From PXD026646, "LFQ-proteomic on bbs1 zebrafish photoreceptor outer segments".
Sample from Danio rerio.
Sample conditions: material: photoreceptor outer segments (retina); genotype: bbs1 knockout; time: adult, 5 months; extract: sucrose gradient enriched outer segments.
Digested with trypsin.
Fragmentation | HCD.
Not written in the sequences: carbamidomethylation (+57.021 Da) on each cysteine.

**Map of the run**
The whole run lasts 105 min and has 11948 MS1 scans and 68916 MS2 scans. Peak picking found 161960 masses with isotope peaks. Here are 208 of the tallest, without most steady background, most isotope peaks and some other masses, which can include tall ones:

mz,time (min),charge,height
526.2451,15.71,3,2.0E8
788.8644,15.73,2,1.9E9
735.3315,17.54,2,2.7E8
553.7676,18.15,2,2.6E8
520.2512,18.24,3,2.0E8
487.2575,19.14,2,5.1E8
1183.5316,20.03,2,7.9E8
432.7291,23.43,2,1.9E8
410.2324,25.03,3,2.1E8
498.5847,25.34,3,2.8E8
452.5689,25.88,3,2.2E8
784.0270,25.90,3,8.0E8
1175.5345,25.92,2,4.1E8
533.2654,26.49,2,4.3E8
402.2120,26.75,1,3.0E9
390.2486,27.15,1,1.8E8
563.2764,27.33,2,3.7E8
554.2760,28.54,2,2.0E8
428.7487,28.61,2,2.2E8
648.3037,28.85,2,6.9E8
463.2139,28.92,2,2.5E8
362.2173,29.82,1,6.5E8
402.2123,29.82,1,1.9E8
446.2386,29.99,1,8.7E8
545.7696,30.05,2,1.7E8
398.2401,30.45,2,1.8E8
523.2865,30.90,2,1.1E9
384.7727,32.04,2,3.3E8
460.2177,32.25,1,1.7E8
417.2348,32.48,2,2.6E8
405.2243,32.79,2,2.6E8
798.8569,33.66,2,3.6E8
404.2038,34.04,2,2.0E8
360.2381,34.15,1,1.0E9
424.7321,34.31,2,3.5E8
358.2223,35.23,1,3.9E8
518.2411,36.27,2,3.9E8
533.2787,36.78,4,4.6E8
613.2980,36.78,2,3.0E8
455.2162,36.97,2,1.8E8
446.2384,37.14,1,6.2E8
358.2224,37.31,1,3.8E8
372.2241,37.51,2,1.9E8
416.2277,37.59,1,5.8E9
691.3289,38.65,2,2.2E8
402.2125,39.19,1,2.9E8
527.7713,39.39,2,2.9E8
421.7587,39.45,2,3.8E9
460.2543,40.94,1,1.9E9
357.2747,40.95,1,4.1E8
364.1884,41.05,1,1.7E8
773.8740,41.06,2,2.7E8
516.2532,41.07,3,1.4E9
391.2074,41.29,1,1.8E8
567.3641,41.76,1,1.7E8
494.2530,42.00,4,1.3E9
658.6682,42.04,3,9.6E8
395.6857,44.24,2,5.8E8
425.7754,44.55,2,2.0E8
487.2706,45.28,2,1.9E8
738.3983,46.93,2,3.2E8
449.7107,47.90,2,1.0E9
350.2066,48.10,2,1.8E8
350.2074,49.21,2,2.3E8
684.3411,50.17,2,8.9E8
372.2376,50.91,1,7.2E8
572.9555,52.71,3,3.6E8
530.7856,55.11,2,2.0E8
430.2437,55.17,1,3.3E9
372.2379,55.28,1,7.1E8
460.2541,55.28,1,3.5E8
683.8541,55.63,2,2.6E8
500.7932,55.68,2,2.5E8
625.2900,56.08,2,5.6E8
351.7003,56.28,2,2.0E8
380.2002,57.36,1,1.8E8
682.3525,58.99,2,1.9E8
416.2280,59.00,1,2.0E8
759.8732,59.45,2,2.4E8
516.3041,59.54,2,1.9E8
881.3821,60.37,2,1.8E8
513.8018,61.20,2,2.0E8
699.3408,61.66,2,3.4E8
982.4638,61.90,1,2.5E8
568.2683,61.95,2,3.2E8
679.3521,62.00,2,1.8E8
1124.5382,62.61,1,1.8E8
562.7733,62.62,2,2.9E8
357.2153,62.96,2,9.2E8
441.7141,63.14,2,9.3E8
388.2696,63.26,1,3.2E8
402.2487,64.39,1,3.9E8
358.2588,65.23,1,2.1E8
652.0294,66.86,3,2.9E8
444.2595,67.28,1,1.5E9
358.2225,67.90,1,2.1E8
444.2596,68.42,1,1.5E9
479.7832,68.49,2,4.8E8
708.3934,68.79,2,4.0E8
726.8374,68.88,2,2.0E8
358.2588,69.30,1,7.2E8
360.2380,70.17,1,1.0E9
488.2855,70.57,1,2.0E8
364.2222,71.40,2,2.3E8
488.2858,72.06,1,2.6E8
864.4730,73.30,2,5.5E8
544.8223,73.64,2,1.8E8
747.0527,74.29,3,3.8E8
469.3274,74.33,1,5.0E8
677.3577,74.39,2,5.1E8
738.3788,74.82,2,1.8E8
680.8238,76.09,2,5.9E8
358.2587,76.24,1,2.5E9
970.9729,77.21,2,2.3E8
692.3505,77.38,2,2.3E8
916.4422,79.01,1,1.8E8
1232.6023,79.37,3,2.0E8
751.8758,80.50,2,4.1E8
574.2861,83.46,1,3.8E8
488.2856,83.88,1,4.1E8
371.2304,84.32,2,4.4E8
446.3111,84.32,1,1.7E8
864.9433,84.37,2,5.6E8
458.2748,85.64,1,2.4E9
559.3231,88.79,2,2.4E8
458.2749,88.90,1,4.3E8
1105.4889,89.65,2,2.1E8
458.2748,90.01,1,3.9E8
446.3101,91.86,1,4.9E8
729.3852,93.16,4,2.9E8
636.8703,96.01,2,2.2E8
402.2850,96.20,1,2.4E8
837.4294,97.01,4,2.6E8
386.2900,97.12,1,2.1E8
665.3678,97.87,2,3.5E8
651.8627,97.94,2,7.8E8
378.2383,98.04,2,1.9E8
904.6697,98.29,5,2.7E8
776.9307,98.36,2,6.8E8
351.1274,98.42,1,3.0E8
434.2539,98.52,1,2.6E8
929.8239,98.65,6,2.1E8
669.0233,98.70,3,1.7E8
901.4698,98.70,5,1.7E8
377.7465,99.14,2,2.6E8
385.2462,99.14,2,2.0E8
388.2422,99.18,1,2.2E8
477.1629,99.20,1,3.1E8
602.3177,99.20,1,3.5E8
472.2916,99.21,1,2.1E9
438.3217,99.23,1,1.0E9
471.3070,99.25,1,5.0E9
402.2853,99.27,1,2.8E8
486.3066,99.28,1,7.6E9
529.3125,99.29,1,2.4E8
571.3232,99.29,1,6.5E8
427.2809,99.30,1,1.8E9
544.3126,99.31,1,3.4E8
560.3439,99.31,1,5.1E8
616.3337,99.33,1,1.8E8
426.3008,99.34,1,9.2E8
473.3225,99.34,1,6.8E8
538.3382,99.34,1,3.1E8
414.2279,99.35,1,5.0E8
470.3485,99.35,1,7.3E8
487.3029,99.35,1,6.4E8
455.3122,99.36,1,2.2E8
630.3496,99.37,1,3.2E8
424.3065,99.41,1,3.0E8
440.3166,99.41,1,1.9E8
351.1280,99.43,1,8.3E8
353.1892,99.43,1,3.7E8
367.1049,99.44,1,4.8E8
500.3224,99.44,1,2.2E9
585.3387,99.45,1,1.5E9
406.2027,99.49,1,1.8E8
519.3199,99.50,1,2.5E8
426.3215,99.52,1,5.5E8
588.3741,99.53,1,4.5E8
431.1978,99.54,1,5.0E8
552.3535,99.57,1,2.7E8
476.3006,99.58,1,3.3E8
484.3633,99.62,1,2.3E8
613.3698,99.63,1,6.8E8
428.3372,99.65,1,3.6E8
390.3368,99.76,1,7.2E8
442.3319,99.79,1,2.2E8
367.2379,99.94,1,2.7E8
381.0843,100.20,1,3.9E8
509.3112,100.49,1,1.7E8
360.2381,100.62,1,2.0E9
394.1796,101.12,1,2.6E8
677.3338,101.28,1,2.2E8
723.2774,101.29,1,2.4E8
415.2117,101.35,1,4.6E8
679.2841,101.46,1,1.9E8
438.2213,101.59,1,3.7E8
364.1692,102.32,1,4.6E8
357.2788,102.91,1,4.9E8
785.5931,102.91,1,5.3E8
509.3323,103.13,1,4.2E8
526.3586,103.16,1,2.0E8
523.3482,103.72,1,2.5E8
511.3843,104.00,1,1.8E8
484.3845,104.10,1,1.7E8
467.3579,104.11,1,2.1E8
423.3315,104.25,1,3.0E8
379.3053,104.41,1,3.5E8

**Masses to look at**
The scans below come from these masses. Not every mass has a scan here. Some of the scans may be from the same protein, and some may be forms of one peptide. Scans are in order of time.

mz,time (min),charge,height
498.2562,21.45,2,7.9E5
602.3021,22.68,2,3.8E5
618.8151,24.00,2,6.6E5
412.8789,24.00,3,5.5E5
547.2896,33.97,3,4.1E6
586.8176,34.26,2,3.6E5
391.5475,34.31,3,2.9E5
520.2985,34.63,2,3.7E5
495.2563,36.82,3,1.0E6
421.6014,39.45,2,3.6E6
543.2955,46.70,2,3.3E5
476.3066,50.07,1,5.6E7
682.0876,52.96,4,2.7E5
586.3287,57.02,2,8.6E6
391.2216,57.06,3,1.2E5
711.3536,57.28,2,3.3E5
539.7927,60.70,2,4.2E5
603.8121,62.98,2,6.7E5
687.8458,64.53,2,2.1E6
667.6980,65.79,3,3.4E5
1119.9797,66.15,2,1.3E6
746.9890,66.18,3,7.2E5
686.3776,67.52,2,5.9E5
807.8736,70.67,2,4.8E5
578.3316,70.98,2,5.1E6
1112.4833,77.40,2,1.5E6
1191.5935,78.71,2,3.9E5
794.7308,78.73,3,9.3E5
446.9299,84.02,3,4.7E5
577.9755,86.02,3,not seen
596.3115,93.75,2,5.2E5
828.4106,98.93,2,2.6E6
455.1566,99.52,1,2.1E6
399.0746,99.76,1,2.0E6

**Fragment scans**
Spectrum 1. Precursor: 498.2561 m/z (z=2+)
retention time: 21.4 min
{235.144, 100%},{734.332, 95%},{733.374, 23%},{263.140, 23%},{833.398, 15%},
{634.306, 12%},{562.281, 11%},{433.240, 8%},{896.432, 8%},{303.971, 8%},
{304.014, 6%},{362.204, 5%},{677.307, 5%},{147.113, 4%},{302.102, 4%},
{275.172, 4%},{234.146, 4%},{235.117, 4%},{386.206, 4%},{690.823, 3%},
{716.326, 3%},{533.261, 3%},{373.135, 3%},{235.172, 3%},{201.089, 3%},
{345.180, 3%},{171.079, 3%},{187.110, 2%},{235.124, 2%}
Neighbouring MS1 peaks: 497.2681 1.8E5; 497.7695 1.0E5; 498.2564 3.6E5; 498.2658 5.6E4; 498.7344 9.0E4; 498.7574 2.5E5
Labelled peaks:
y1	147.113
y2	275.172
y4	533.261
y5	634.306
y6	733.374
y7	896.432
b2	263.140
b3	362.204
y3-H2O	386.206
a2	235.144
Candidate sequences: {"VYVTEEQK": 0.99}
From: Phosphatidylinositol 5-phosphate 4-kinase type-2 gamma (pip4k2c, Q6IQE1)

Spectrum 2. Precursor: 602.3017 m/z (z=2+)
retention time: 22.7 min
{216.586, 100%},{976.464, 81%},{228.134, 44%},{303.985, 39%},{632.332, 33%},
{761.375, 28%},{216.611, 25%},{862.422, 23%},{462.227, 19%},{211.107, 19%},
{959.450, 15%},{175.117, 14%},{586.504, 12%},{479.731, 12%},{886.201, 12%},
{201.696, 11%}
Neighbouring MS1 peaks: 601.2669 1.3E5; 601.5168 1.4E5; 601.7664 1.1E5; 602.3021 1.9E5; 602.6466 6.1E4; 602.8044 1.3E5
Labelled peaks:
y1	175.117
y4	462.227
y6	632.332
y7	761.375
y8	862.422
y9	976.464
b2	228.134
y9-H2O^2	479.731
b2-NH3	211.107
Candidate sequences: {"VQNTEGISAER": 0.99}
From: IQ motif and SEC7 domain-containing protein 3 (iqsec3a, A0A8M3ART2)

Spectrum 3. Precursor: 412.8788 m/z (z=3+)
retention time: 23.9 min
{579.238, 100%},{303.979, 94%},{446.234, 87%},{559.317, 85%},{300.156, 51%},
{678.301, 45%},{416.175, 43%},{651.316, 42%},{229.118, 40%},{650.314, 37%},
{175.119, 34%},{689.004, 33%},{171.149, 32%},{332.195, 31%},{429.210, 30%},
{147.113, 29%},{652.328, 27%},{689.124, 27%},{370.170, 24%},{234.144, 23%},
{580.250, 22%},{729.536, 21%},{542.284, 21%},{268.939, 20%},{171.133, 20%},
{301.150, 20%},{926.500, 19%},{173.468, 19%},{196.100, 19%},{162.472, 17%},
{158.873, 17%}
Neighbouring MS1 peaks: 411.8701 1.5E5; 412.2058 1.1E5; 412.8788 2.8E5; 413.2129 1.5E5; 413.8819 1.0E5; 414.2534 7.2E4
Labelled peaks:
y1	147.113
y3	332.195
y4	446.234
y5	559.317
b3	301.150
b4	416.175
b5	579.238
b6	678.301
y4-NH3	429.210
a6	650.314
Candidate sequences: {"KGDDYVINGQK": 0.99}
From: Medium-chain specific acyl-CoA dehydrogenase, mitochondrial (acadm, A2CG95)

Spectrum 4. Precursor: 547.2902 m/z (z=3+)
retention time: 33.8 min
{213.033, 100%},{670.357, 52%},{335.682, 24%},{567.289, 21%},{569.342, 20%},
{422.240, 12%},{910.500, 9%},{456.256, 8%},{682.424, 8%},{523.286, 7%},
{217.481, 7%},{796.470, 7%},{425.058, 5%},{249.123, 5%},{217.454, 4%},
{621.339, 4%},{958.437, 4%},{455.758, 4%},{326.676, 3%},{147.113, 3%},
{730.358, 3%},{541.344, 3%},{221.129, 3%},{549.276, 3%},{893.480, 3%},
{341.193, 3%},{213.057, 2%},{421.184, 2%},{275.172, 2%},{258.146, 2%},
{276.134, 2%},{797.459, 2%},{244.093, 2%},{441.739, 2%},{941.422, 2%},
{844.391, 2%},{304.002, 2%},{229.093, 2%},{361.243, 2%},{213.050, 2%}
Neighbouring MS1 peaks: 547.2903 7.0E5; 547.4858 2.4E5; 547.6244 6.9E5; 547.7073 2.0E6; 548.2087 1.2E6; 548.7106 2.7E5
Labelled peaks:
y1	147.113
y3	341.193
y5	567.289
y6	730.358
y7	844.391
y8	958.437
b4	456.256
b5	569.342
b6	682.424
b7	796.470
b8^2	455.758
y5-H2O	549.276
b8-NH3	893.480
a5	541.344
PEGH internal	421.184
Candidate sequences: {"RVEAIINNYPEGHK": 0.99}
From: NADH dehydrogenase [ubiquinone] flavoprotein 2, mitochondrial (ndufv2, Q6PBX8)

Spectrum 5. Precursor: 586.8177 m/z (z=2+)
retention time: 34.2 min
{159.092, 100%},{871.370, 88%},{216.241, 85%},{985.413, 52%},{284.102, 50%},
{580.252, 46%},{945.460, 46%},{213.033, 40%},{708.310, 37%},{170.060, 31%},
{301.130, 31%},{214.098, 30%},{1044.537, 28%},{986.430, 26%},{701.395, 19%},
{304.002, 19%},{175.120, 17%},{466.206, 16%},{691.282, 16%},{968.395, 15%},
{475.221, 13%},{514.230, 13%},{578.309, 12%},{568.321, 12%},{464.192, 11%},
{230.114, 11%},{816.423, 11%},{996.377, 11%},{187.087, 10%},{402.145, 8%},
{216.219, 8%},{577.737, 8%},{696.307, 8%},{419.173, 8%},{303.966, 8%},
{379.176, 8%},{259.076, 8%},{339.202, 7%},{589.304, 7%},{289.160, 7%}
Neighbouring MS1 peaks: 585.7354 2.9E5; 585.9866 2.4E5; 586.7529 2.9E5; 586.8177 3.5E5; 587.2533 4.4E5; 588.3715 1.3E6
Labelled peaks:
y1	175.120
y2	289.160
y4	475.221
y6	701.395
y7	816.423
y8	945.460
y9	1044.537
b3-H2O	339.202
p-NH3^2	578.309
Candidate sequences: {"KVEDLIGENR": 0.99}
From: IQ motif and SEC7 domain-containing protein 3 (iqsec3a, A0A8M3ART2)

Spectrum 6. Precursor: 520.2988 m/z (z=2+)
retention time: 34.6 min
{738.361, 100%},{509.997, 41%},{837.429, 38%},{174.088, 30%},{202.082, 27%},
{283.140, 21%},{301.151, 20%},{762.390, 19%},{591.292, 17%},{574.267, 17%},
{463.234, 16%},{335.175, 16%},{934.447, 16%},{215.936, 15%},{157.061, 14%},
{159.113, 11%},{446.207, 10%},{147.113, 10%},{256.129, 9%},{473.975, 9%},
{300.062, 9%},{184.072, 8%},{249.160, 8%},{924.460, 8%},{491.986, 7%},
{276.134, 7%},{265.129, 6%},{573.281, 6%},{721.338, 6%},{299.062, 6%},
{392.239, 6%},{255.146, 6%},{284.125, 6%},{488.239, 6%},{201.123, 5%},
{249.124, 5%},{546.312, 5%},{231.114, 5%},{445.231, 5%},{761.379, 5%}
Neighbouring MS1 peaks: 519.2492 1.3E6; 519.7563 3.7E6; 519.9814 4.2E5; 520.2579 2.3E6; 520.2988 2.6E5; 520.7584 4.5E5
Labelled peaks:
y7^2	392.239
b6-H2O	546.312
Candidate sequences: {"GQAPPLVTTR": 0.60}
From: SEC24 homolog C, COPII coat complex component (sec24c, A0A0R4IAZ9), if the peptide is right

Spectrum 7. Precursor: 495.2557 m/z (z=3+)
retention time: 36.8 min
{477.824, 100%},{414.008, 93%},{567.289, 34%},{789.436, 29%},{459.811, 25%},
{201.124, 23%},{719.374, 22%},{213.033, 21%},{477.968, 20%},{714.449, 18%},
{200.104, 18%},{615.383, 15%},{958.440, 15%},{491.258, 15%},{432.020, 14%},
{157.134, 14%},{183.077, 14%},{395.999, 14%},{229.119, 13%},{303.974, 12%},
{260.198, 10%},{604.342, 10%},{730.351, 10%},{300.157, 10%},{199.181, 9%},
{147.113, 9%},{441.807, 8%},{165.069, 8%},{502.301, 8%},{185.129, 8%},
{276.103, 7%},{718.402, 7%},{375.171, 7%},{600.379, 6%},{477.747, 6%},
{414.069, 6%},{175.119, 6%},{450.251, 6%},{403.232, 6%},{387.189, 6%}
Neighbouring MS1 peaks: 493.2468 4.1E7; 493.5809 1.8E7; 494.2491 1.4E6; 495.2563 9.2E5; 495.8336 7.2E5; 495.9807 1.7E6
Relative to scan 4, the neutral mass is about 156.10 Da lighter. The peaks in common include scan 4's y1, y5, y6 and y8. Shifted by that mass: that scan's b4 to 300.157 (b3 here).
Labelled peaks:
y1	147.113
y5	567.289
y6	730.351
y8	958.440
b2	229.119
b3	300.157
a2	201.124
Candidate sequences: {"VEAIINNYPEGHK": 0.99}
From: NADH dehydrogenase [ubiquinone] flavoprotein 2, mitochondrial (ndufv2, Q6PBX8)

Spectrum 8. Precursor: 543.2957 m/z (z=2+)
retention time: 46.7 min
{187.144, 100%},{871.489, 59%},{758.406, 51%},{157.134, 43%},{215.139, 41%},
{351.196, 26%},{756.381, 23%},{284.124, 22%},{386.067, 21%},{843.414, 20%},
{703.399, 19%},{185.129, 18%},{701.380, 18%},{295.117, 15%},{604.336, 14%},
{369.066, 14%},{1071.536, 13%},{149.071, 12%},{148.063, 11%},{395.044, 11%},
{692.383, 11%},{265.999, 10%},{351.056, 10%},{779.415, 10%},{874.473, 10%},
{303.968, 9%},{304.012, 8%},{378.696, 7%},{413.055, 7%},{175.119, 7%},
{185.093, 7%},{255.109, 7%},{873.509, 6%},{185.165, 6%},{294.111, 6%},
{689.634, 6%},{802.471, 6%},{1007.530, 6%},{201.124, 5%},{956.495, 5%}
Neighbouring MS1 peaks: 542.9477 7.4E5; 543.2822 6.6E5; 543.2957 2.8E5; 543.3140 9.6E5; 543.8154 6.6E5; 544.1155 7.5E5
Labelled peaks:
y6	604.336
y7	703.399
y8	802.471
y9	873.509
b3	284.124
a2	185.093
Candidate sequences: {"DPAVVGELASK": 0.90}
From: Succinate--CoA ligase [GDP-forming] subunit beta, mitochondrial (suclg2, F1R7X5)

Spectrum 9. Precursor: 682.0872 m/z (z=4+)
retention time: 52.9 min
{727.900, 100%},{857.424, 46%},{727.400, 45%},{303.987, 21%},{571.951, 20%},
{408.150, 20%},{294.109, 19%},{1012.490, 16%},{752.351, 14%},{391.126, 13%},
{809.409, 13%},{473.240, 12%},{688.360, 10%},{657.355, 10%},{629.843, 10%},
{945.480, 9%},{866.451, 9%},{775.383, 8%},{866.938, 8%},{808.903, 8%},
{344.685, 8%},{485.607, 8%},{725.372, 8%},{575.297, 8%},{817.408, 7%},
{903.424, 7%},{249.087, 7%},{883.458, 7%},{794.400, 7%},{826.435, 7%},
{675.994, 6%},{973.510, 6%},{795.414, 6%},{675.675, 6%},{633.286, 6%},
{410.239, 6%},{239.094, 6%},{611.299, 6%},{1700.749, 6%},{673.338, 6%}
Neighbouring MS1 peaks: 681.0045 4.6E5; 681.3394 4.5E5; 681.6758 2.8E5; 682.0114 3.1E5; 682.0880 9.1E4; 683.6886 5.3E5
Labelled peaks:
y6	688.360
y6^2	344.685
y7	775.383
y13^2	752.351
y14^2	808.903
y15^2	857.424
y15^3	571.951
b7	725.372
b8	826.435
b9	883.458
b10	1012.490
b8-NH3	809.409
Candidate sequences: {"KPGLDDVTGEPLVQRDDDSPETVSR": 0.90}
From: GTP:AMP phosphotransferase AK3, mitochondrial (ak3, F1R4S7)

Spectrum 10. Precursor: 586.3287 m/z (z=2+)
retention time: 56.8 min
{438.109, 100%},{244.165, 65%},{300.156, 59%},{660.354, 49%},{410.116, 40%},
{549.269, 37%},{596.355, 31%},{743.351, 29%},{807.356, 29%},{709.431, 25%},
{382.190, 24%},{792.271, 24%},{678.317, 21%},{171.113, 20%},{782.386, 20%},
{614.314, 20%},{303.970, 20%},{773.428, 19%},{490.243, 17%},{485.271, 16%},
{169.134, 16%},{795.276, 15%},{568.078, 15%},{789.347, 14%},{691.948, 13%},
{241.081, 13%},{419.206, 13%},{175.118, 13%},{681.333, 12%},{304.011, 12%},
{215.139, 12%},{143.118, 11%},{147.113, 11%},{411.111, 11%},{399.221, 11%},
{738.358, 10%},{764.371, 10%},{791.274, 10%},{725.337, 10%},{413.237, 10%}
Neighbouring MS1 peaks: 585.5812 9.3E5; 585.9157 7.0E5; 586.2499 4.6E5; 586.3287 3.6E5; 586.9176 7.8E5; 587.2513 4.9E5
Labelled peaks:
y1	175.118
y3	419.206
y4	490.243
y6	660.354
y7	773.428
b2	171.113
b3	300.156
b4	399.221
y7-CH4SO	709.431
a2	143.118
AEVL internal	413.237
Candidate sequences: {"VAEVLGIAPM[Oxidation]R": 0.99}
From: NADH dehydrogenase [ubiquinone] flavoprotein 2, mitochondrial (ndufv2, Q6PBX8)

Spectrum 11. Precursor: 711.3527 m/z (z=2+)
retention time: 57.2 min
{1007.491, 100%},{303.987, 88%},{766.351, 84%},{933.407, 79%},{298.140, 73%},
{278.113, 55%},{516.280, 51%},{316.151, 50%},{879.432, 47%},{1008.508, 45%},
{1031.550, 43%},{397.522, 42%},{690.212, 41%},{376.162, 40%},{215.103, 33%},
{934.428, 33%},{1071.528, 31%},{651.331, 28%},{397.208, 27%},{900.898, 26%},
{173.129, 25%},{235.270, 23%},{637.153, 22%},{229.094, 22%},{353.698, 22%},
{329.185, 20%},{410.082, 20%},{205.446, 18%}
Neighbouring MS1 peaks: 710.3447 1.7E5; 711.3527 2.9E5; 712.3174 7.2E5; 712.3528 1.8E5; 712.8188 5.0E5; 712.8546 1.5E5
Labelled peaks:
y6	766.351
y7	879.432
y8	1007.491
b2	215.103
b3	316.151
b3-H2O	298.140
b4-H2O	397.208
TVQ internal	329.185
Candidate sequences: {"DVTVQIDSQNFR": 0.99}
From: IQ motif and SEC7 domain-containing protein 3 (iqsec3a, A0A8M3ART2)

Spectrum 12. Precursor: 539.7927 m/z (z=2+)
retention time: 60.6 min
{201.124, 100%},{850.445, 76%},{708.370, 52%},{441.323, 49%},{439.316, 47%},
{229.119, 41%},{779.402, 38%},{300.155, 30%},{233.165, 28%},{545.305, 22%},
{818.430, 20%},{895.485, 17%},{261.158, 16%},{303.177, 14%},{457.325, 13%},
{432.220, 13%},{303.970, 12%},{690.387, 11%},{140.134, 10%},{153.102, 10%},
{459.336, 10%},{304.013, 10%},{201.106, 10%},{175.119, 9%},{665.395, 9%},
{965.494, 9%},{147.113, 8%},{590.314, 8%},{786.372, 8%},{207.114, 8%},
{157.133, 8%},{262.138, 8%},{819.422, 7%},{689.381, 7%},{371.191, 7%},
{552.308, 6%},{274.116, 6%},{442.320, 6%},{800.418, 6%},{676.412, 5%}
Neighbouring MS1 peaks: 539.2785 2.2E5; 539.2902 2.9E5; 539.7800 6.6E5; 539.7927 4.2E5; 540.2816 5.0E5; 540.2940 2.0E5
Labelled peaks:
y1	147.113
y6	689.381
y8	965.494
b2	261.158
b5	590.314
b7	818.430
b7-H2O	800.418
a2	233.165
Candidate sequences: {"LFEVTDINK": 0.90}
From: IQ motif and SEC7 domain-containing protein 3 (iqsec3a, A0A8M3ART2)
Another precursor seems to contribute: DIAAYIEQR [z=2] - y1 175.119, b2 229.119, b3 300.155, y2 303.177, b4 371.191, y3 432.220, y4 545.305, y5 708.370, y6 779.402, y7 850.445

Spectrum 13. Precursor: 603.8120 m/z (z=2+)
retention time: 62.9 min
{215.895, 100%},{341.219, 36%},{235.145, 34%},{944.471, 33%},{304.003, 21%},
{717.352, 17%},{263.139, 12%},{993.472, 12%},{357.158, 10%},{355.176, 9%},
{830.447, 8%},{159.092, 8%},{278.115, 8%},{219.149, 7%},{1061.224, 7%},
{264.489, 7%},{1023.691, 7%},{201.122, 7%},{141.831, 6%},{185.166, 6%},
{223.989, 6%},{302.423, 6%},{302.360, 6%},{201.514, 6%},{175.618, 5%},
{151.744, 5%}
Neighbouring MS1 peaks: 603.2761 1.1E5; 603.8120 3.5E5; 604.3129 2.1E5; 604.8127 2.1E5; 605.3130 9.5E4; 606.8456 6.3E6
Labelled peaks:
y3	341.219
y6	717.352
y7	830.447
y8	944.471
b2	263.139
a2	235.145
Candidate sequences: {"VYNIDFNPPK": 0.90}
From: GTP:AMP phosphotransferase AK3, mitochondrial (ak3, F1R4S7)

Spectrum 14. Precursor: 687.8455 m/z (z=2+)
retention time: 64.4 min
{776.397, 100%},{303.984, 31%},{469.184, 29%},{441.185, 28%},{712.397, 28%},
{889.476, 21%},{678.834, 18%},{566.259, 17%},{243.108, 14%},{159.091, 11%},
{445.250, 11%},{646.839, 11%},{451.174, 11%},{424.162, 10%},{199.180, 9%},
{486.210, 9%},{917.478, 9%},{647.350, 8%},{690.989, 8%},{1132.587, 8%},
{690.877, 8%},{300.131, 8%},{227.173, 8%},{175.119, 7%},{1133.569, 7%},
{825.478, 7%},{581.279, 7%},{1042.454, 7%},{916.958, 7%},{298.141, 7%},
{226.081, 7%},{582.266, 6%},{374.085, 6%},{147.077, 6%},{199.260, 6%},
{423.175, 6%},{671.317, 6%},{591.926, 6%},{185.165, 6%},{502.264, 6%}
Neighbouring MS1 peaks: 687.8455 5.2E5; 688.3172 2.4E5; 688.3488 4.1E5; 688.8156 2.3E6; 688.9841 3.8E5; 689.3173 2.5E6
Labelled peaks:
y5	566.259
y7	776.397
y8	889.476
y8^2	445.250
y10	1132.587
b2	243.108
b3	300.131
b4	486.210
y5-CH4SO	502.264
y7-CH4SO	712.397
y8-CH4SO	825.478
b2-NH3	226.081
b4-NH3	469.184
b5-H2O	581.279
b5-NH3	582.266
p-H2O^2	678.834
imm. W	159.091
Candidate sequences: {"QNGWLPISAM[Oxidation]NK": 0.90}
From: NADH dehydrogenase [ubiquinone] flavoprotein 2, mitochondrial (ndufv2, Q6PBX8)

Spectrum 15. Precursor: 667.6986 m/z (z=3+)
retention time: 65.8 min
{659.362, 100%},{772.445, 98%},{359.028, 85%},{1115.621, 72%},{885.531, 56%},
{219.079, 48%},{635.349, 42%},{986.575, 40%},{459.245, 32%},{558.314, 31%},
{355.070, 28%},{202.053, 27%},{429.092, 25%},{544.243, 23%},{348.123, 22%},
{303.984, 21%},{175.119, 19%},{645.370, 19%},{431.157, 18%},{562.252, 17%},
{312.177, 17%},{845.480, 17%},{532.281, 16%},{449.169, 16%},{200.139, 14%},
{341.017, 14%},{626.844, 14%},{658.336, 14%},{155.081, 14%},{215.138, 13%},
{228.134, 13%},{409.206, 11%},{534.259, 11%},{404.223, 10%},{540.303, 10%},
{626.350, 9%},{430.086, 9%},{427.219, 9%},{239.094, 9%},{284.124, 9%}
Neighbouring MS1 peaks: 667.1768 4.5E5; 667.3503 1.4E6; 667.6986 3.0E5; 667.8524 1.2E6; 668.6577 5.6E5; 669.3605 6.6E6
Labelled peaks:
y1	175.119
y3	404.223
y4	532.281
y5	645.370
y7	845.480
b5	558.314
b4-H2O	427.219
b5-H2O	540.303
a2	215.138
Candidate sequences: {"ELTTIVQNQQSLIQTQR selected as M+1": 0.90}
From: IQ motif and SEC7 domain-containing protein 3 (iqsec3a, A0A8M3ART2)

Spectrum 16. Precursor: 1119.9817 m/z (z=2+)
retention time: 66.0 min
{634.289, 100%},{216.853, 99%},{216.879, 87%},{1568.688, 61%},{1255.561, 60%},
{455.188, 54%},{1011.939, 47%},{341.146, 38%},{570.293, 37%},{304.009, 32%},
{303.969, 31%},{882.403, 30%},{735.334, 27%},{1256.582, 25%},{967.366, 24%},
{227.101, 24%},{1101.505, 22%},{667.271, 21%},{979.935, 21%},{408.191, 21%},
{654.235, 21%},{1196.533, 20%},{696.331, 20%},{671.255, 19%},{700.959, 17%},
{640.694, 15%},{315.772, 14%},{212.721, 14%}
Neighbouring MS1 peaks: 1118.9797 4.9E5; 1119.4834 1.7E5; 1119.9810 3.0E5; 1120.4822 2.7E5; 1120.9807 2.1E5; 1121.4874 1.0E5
Labelled peaks:
y3	408.191
y5	634.289
y6	735.334
y7	882.403
y10	1255.561
y13	1568.688
y17^2	1011.939
b6	671.255
y17-CH4SO^2	979.935
b6-NH3	654.235
b9-NH3	967.366
PE internal	227.101
PEN internal	341.146
PENN internal	455.188
PENNPD internal	667.271
Candidate sequences: {"DTPENNPDTPFEFTPENM[Oxidation]K": 0.90}
From: NADH dehydrogenase [ubiquinone] flavoprotein 2, mitochondrial (ndufv2, Q6PBX8)

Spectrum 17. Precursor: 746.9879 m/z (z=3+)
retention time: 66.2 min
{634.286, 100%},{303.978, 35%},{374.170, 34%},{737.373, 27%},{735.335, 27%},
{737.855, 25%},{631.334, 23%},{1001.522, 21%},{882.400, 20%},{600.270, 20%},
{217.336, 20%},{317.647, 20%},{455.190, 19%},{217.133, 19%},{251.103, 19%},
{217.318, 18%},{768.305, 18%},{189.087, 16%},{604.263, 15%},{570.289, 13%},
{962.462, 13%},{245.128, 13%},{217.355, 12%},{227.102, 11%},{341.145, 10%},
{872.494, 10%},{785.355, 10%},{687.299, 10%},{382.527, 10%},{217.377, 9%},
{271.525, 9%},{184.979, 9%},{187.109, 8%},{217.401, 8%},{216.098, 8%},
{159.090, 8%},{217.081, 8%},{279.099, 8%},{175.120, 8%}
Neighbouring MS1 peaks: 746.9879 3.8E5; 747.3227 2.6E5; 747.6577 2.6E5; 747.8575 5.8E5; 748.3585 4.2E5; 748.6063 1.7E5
The same neutral mass as scan 16, at another charge and at about the same time. The peaks in common include scan 16's y5, y6 and y7.
Labelled peaks:
y5	634.286
y5^2	317.647
y6	735.335
y7	882.400
b2	217.081
y5-CH4SO	570.289
a2	189.087
PEN internal	341.145
PFE internal	374.170
PENN internal	455.190
PDTPFE internal	687.299
Candidate sequences: {"DTPENNPDTPFEFTPENM[Oxidation]K": 0.90}
From: NADH dehydrogenase [ubiquinone] flavoprotein 2, mitochondrial (ndufv2, Q6PBX8)

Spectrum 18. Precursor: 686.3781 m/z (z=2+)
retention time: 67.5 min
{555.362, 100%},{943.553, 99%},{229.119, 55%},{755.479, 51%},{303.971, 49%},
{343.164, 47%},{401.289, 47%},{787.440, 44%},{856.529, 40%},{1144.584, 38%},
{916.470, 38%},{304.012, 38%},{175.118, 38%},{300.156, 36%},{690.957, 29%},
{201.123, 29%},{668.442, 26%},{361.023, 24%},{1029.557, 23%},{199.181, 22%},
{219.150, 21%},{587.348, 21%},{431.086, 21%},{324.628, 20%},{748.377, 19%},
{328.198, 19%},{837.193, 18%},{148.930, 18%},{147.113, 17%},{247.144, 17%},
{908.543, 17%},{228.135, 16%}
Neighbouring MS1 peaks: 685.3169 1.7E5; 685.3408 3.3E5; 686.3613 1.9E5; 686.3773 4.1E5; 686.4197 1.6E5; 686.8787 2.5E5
Labelled peaks:
y1	175.118
y5	555.362
y6	668.442
y7	755.479
y8	856.529
y9	943.553
b2	229.119
b3	300.156
y3-NH3	328.198
a2	201.123
Candidate sequences: {"LDAESTSLPLAVR": 0.99}
From: SEC24 homolog C, COPII coat complex component (sec24c, A0A0R4IAZ9)
Another precursor seems to contribute: LNDLEEALQQAK [z=2] - y1 147.113, b2 228.135, b3 343.164, y5 587.348, y8 916.470, y9 1029.557, y10 1144.584

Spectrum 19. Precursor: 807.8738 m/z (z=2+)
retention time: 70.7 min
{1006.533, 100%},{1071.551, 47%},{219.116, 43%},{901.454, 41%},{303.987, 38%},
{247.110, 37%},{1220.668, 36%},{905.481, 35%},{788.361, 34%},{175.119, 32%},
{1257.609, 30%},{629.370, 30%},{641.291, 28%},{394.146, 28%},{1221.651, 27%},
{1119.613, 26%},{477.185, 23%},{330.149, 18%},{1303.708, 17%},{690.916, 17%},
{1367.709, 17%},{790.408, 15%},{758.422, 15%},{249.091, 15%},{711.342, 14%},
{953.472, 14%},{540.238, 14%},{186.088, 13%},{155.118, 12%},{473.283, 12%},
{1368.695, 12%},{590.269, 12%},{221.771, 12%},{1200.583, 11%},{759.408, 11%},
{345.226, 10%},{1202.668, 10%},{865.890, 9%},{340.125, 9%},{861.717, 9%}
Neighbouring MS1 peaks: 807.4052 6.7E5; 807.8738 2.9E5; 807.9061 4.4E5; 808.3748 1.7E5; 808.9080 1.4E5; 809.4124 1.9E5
Labelled peaks:
y1	175.119
y4	540.238
y5	641.291
y6	788.361
y7	901.454
y9	1071.551
y10	1200.583
y11	1257.609
b4-H2O	340.125
Candidate sequences: {"GDGQGEGLLFTSYDR": 0.99}
From: Phosphatidylinositol 5-phosphate 4-kinase type-2 gamma (pip4k2c, Q6IQE1)
Another precursor seems to contribute: M[Oxidation]VM[Oxidation]TLTFEGVQAVR [z=2] - b2 247.110, y3 345.226, b3 394.146, y4 473.283, y7 758.422, y8 905.481, y9 1006.533, y10 1119.613, y11 1220.668, y12 1367.709

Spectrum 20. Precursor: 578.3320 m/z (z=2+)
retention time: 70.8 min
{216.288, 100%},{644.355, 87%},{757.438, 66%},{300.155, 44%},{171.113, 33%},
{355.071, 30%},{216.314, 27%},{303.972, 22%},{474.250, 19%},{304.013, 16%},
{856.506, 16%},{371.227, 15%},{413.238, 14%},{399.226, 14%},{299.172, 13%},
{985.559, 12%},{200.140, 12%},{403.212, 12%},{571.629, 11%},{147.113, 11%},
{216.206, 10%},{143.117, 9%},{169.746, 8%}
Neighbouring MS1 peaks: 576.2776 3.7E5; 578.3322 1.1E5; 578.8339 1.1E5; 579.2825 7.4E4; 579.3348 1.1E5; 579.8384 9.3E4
Compared with scan 10, this peptide measures about 15.99 Da lighter. Shared peaks include scan 10's b2, b3 and b4. Shifted by that mass: scan 10's y3 to 403.212, y4 to 474.250, y6 to 644.355, y7 to 757.438.
Labelled peaks:
y3	403.212
y4	474.250
y6	644.355
y7	757.438
y8	856.506
y9	985.559
b2	171.113
b3	300.155
b4	399.226
a2	143.117
a4	371.227
AEVL internal	413.238
Candidate sequences: {"VAEVLGIAPMR": 0.99}
From: NADH dehydrogenase [ubiquinone] flavoprotein 2, mitochondrial (ndufv2, Q6PBX8)

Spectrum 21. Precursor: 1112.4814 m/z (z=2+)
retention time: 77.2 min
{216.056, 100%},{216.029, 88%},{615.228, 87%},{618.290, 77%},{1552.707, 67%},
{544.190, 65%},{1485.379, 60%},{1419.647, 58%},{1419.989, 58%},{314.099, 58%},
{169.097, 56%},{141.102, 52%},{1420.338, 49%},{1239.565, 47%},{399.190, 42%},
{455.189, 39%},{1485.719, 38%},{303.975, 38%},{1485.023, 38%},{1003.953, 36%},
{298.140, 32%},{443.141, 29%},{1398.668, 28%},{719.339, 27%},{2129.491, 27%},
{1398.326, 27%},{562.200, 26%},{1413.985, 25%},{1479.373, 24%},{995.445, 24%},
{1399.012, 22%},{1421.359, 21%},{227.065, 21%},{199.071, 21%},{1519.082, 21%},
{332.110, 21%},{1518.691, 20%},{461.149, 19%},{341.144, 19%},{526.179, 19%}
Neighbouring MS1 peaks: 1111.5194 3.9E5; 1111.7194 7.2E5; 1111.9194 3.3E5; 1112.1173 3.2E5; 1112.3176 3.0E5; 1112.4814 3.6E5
Labelled peaks:
y5	618.290
y6	719.339
y8	995.445
y10	1239.565
y13	1552.707
y17^2	1003.953
b2-H2O	199.071
Candidate sequences: {"DTPENNPDTPFEFTPENMK selected as M+1": 0.90}
From: NADH dehydrogenase [ubiquinone] flavoprotein 2, mitochondrial (ndufv2, Q6PBX8)

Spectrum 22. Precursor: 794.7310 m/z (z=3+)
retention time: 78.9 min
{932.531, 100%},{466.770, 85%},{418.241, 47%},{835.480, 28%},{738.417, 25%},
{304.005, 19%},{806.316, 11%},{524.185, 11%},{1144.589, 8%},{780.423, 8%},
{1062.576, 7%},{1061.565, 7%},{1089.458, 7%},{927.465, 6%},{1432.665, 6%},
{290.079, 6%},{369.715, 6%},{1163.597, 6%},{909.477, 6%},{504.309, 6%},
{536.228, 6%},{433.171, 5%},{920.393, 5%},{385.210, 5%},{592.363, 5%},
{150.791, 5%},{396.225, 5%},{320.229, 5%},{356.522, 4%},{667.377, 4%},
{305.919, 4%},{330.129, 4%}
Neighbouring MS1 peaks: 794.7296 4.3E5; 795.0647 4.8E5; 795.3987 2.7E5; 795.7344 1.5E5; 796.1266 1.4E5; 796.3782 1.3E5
Labelled peaks:
y8	738.417
y8^2	369.715
y9	835.480
y9^2	418.241
y10	932.531
y10^2	466.770
y11	1061.565
b4	524.185
b8	806.316
y12-H2O	1144.589
y16-NH3^2	780.423
b11-H2O	1089.458
b14-H2O	1432.665
CE internal	290.079
PAGGL internal	396.225
y11 M+1	1062.576
Candidate sequences: {"FSCEPAGGLTSLTEPPPGPGVGVR": 0.90}
From: NADH dehydrogenase [ubiquinone] flavoprotein 2, mitochondrial (ndufv2, Q6PBX8)

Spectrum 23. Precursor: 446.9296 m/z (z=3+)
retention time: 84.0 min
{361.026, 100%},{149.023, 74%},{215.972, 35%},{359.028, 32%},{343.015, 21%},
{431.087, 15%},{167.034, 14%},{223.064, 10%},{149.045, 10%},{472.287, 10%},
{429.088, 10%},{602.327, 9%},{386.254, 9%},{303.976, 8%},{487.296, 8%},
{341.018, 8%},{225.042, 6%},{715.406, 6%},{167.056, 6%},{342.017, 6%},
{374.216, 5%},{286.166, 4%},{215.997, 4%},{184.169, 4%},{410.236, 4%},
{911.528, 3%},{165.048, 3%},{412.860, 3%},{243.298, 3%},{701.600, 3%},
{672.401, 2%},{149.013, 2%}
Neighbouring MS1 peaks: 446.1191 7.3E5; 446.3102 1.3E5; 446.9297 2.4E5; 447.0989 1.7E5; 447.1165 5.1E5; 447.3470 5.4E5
Labelled peaks:
y3	374.216
y4	487.296
y5	602.327
y6	715.406
y8	911.528
b5-H2O	410.236
Candidate sequences: {"AAATIPVLDLAQR": 0.90}
From: NADH dehydrogenase [ubiquinone] flavoprotein 2, mitochondrial (ndufv2, Q6PBX8)

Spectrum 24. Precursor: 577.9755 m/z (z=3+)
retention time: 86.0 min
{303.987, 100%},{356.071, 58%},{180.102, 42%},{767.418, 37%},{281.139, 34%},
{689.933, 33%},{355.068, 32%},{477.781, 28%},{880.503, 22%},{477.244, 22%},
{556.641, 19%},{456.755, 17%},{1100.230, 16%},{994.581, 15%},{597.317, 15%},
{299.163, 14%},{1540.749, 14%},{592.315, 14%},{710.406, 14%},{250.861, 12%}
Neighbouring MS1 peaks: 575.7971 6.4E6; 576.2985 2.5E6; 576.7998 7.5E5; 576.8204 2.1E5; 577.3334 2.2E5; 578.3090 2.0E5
Labelled peaks:
y5	597.317
y5^2	299.163
y6	710.406
y7	767.418
y8	880.503
Candidate sequences: {"IM[Oxidation]DYSLLLGIHDVAR": 0.90}
From: Phosphatidylinositol 5-phosphate 4-kinase type-2 gamma (pip4k2c, Q6IQE1)

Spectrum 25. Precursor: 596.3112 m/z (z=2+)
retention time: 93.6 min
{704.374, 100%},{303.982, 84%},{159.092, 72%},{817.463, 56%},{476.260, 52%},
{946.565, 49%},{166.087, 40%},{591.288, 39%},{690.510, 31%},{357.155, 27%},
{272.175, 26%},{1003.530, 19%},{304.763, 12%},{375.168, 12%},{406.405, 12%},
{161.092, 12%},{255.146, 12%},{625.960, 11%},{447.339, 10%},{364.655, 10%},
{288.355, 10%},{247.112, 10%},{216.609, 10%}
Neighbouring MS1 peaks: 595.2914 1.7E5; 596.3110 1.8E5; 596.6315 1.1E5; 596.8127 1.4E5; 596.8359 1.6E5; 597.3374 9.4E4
Labelled peaks:
y2	272.175
y4	476.260
y5	591.288
y6	704.374
y7	817.463
y8	1003.530
b3	375.168
y2-NH3	255.146
b3-H2O	357.155
a2	161.092
imm. W	159.092
Candidate sequences: {"TSWLLDGFPR": 0.99}
From: GTP:AMP phosphotransferase AK3, mitochondrial (ak3, F1R4S7)

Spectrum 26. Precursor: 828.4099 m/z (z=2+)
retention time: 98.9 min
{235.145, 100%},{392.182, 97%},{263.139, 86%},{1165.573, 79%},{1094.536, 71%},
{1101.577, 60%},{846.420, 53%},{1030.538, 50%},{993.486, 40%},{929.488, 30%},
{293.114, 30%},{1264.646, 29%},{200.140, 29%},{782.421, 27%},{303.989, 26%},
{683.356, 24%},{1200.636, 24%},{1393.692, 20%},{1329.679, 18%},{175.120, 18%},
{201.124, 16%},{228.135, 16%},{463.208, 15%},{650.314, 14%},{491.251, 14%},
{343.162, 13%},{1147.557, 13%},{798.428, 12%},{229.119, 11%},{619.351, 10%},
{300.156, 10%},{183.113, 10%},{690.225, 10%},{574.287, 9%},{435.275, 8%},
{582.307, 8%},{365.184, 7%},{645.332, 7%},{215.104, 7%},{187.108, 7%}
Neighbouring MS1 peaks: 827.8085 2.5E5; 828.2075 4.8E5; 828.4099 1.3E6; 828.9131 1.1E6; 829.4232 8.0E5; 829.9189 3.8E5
Labelled peaks:
y1	175.120
y3	435.275
y4	582.307
y5	683.356
y6	846.420
y7	993.486
y8	1094.536
y9	1165.573
y10	1264.646
y11	1393.692
b2	263.139
b3	392.182
b4	491.251
y6-CH4SO	782.421
y7-CH4SO	929.488
y8-CH4SO	1030.538
y9-CH4SO	1101.577
y9-H2O	1147.557
y9-H2O^2	574.287
y10-CH4SO	1200.636
y11-CH4SO	1329.679
b6-H2O	645.332
a2	235.145
EV-CO internal	201.124
EV internal	229.119
YE internal	293.114
EVA internal	300.156
Candidate sequences: {"VYEVATFYTM[Oxidation]FLR": 0.99}
From: NADH dehydrogenase [ubiquinone] flavoprotein 2, mitochondrial (ndufv2, Q6PBX8)

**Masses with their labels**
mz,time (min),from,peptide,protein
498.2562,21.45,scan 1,VYVTEEQK,pip4k2c
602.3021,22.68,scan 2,VQNTEGISAER,iqsec3a
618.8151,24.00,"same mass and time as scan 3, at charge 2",KGDDYVINGQK,acadm
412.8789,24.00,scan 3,KGDDYVINGQK,acadm
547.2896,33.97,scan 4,RVEAIINNYPEGHK,ndufv2
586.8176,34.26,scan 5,KVEDLIGENR,iqsec3a
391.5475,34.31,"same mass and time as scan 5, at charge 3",KVEDLIGENR,iqsec3a
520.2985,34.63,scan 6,GQAPPLVTTR (uncertain),"sec24c, if the peptide is right"
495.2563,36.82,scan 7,VEAIINNYPEGHK,ndufv2
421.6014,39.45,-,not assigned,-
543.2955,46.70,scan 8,DPAVVGELASK,suclg2
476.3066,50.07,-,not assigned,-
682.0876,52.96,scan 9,KPGLDDVTGEPLVQRDDDSPETVSR,ak3
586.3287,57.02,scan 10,VAEVLGIAPM[Oxidation]R,ndufv2
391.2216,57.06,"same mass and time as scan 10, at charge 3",VAEVLGIAPM[Oxidation]R,ndufv2
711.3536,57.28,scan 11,DVTVQIDSQNFR,iqsec3a
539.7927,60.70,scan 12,LFEVTDINK,iqsec3a
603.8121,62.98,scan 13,VYNIDFNPPK,ak3
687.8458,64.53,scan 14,QNGWLPISAM[Oxidation]NK,ndufv2
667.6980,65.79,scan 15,ELTTIVQNQQSLIQTQR selected as M+1,iqsec3a
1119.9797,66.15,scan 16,DTPENNPDTPFEFTPENM[Oxidation]K,ndufv2
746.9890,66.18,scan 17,DTPENNPDTPFEFTPENM[Oxidation]K,ndufv2
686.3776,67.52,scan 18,LDAESTSLPLAVR,sec24c
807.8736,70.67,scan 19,GDGQGEGLLFTSYDR,pip4k2c
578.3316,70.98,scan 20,VAEVLGIAPMR,ndufv2
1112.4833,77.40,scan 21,DTPENNPDTPFEFTPENMK selected as M+1,ndufv2
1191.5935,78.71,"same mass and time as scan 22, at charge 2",FSCEPAGGLTSLTEPPPGPGVGVR,ndufv2
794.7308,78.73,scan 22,FSCEPAGGLTSLTEPPPGPGVGVR,ndufv2
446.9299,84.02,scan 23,AAATIPVLDLAQR,ndufv2
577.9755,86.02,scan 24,IM[Oxidation]DYSLLLGIHDVAR,pip4k2c
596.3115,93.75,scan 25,TSWLLDGFPR,ak3
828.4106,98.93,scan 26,VYEVATFYTM[Oxidation]FLR,ndufv2
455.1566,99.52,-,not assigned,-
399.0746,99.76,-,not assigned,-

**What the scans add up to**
- Scans 1, 19 and 24: 3 peptides of Phosphatidylinositol 5-phosphate 4-kinase type-2 gamma (pip4k2c, Q6IQE1). These scans cover residues 129-143, 248-255 and 274-288 of its 416 residues.
- Scans 2, 5, 11, 12 and 15: 5 peptides of IQ motif and SEC7 domain-containing protein 3 (iqsec3a, A0A8M3ART2). These scans cover residues 17-33, 42-51, 407-417, 540-551 and 969-977 of its 1285 residues.
- Scans 4, 7, 10, 14, 16, 17, 20, 21, 22, 23 and 26: 8 peptides of NADH dehydrogenase [ubiquinone] flavoprotein 2, mitochondrial (ndufv2, Q6PBX8). These scans cover residues 38-119 and 218-241 of its 244 residues.
- Scans 9, 13 and 25: 3 peptides of GTP:AMP phosphotransferase AK3, mitochondrial (ak3, F1R4S7). These scans cover residues 84-93 and 136-170 of its 225 residues.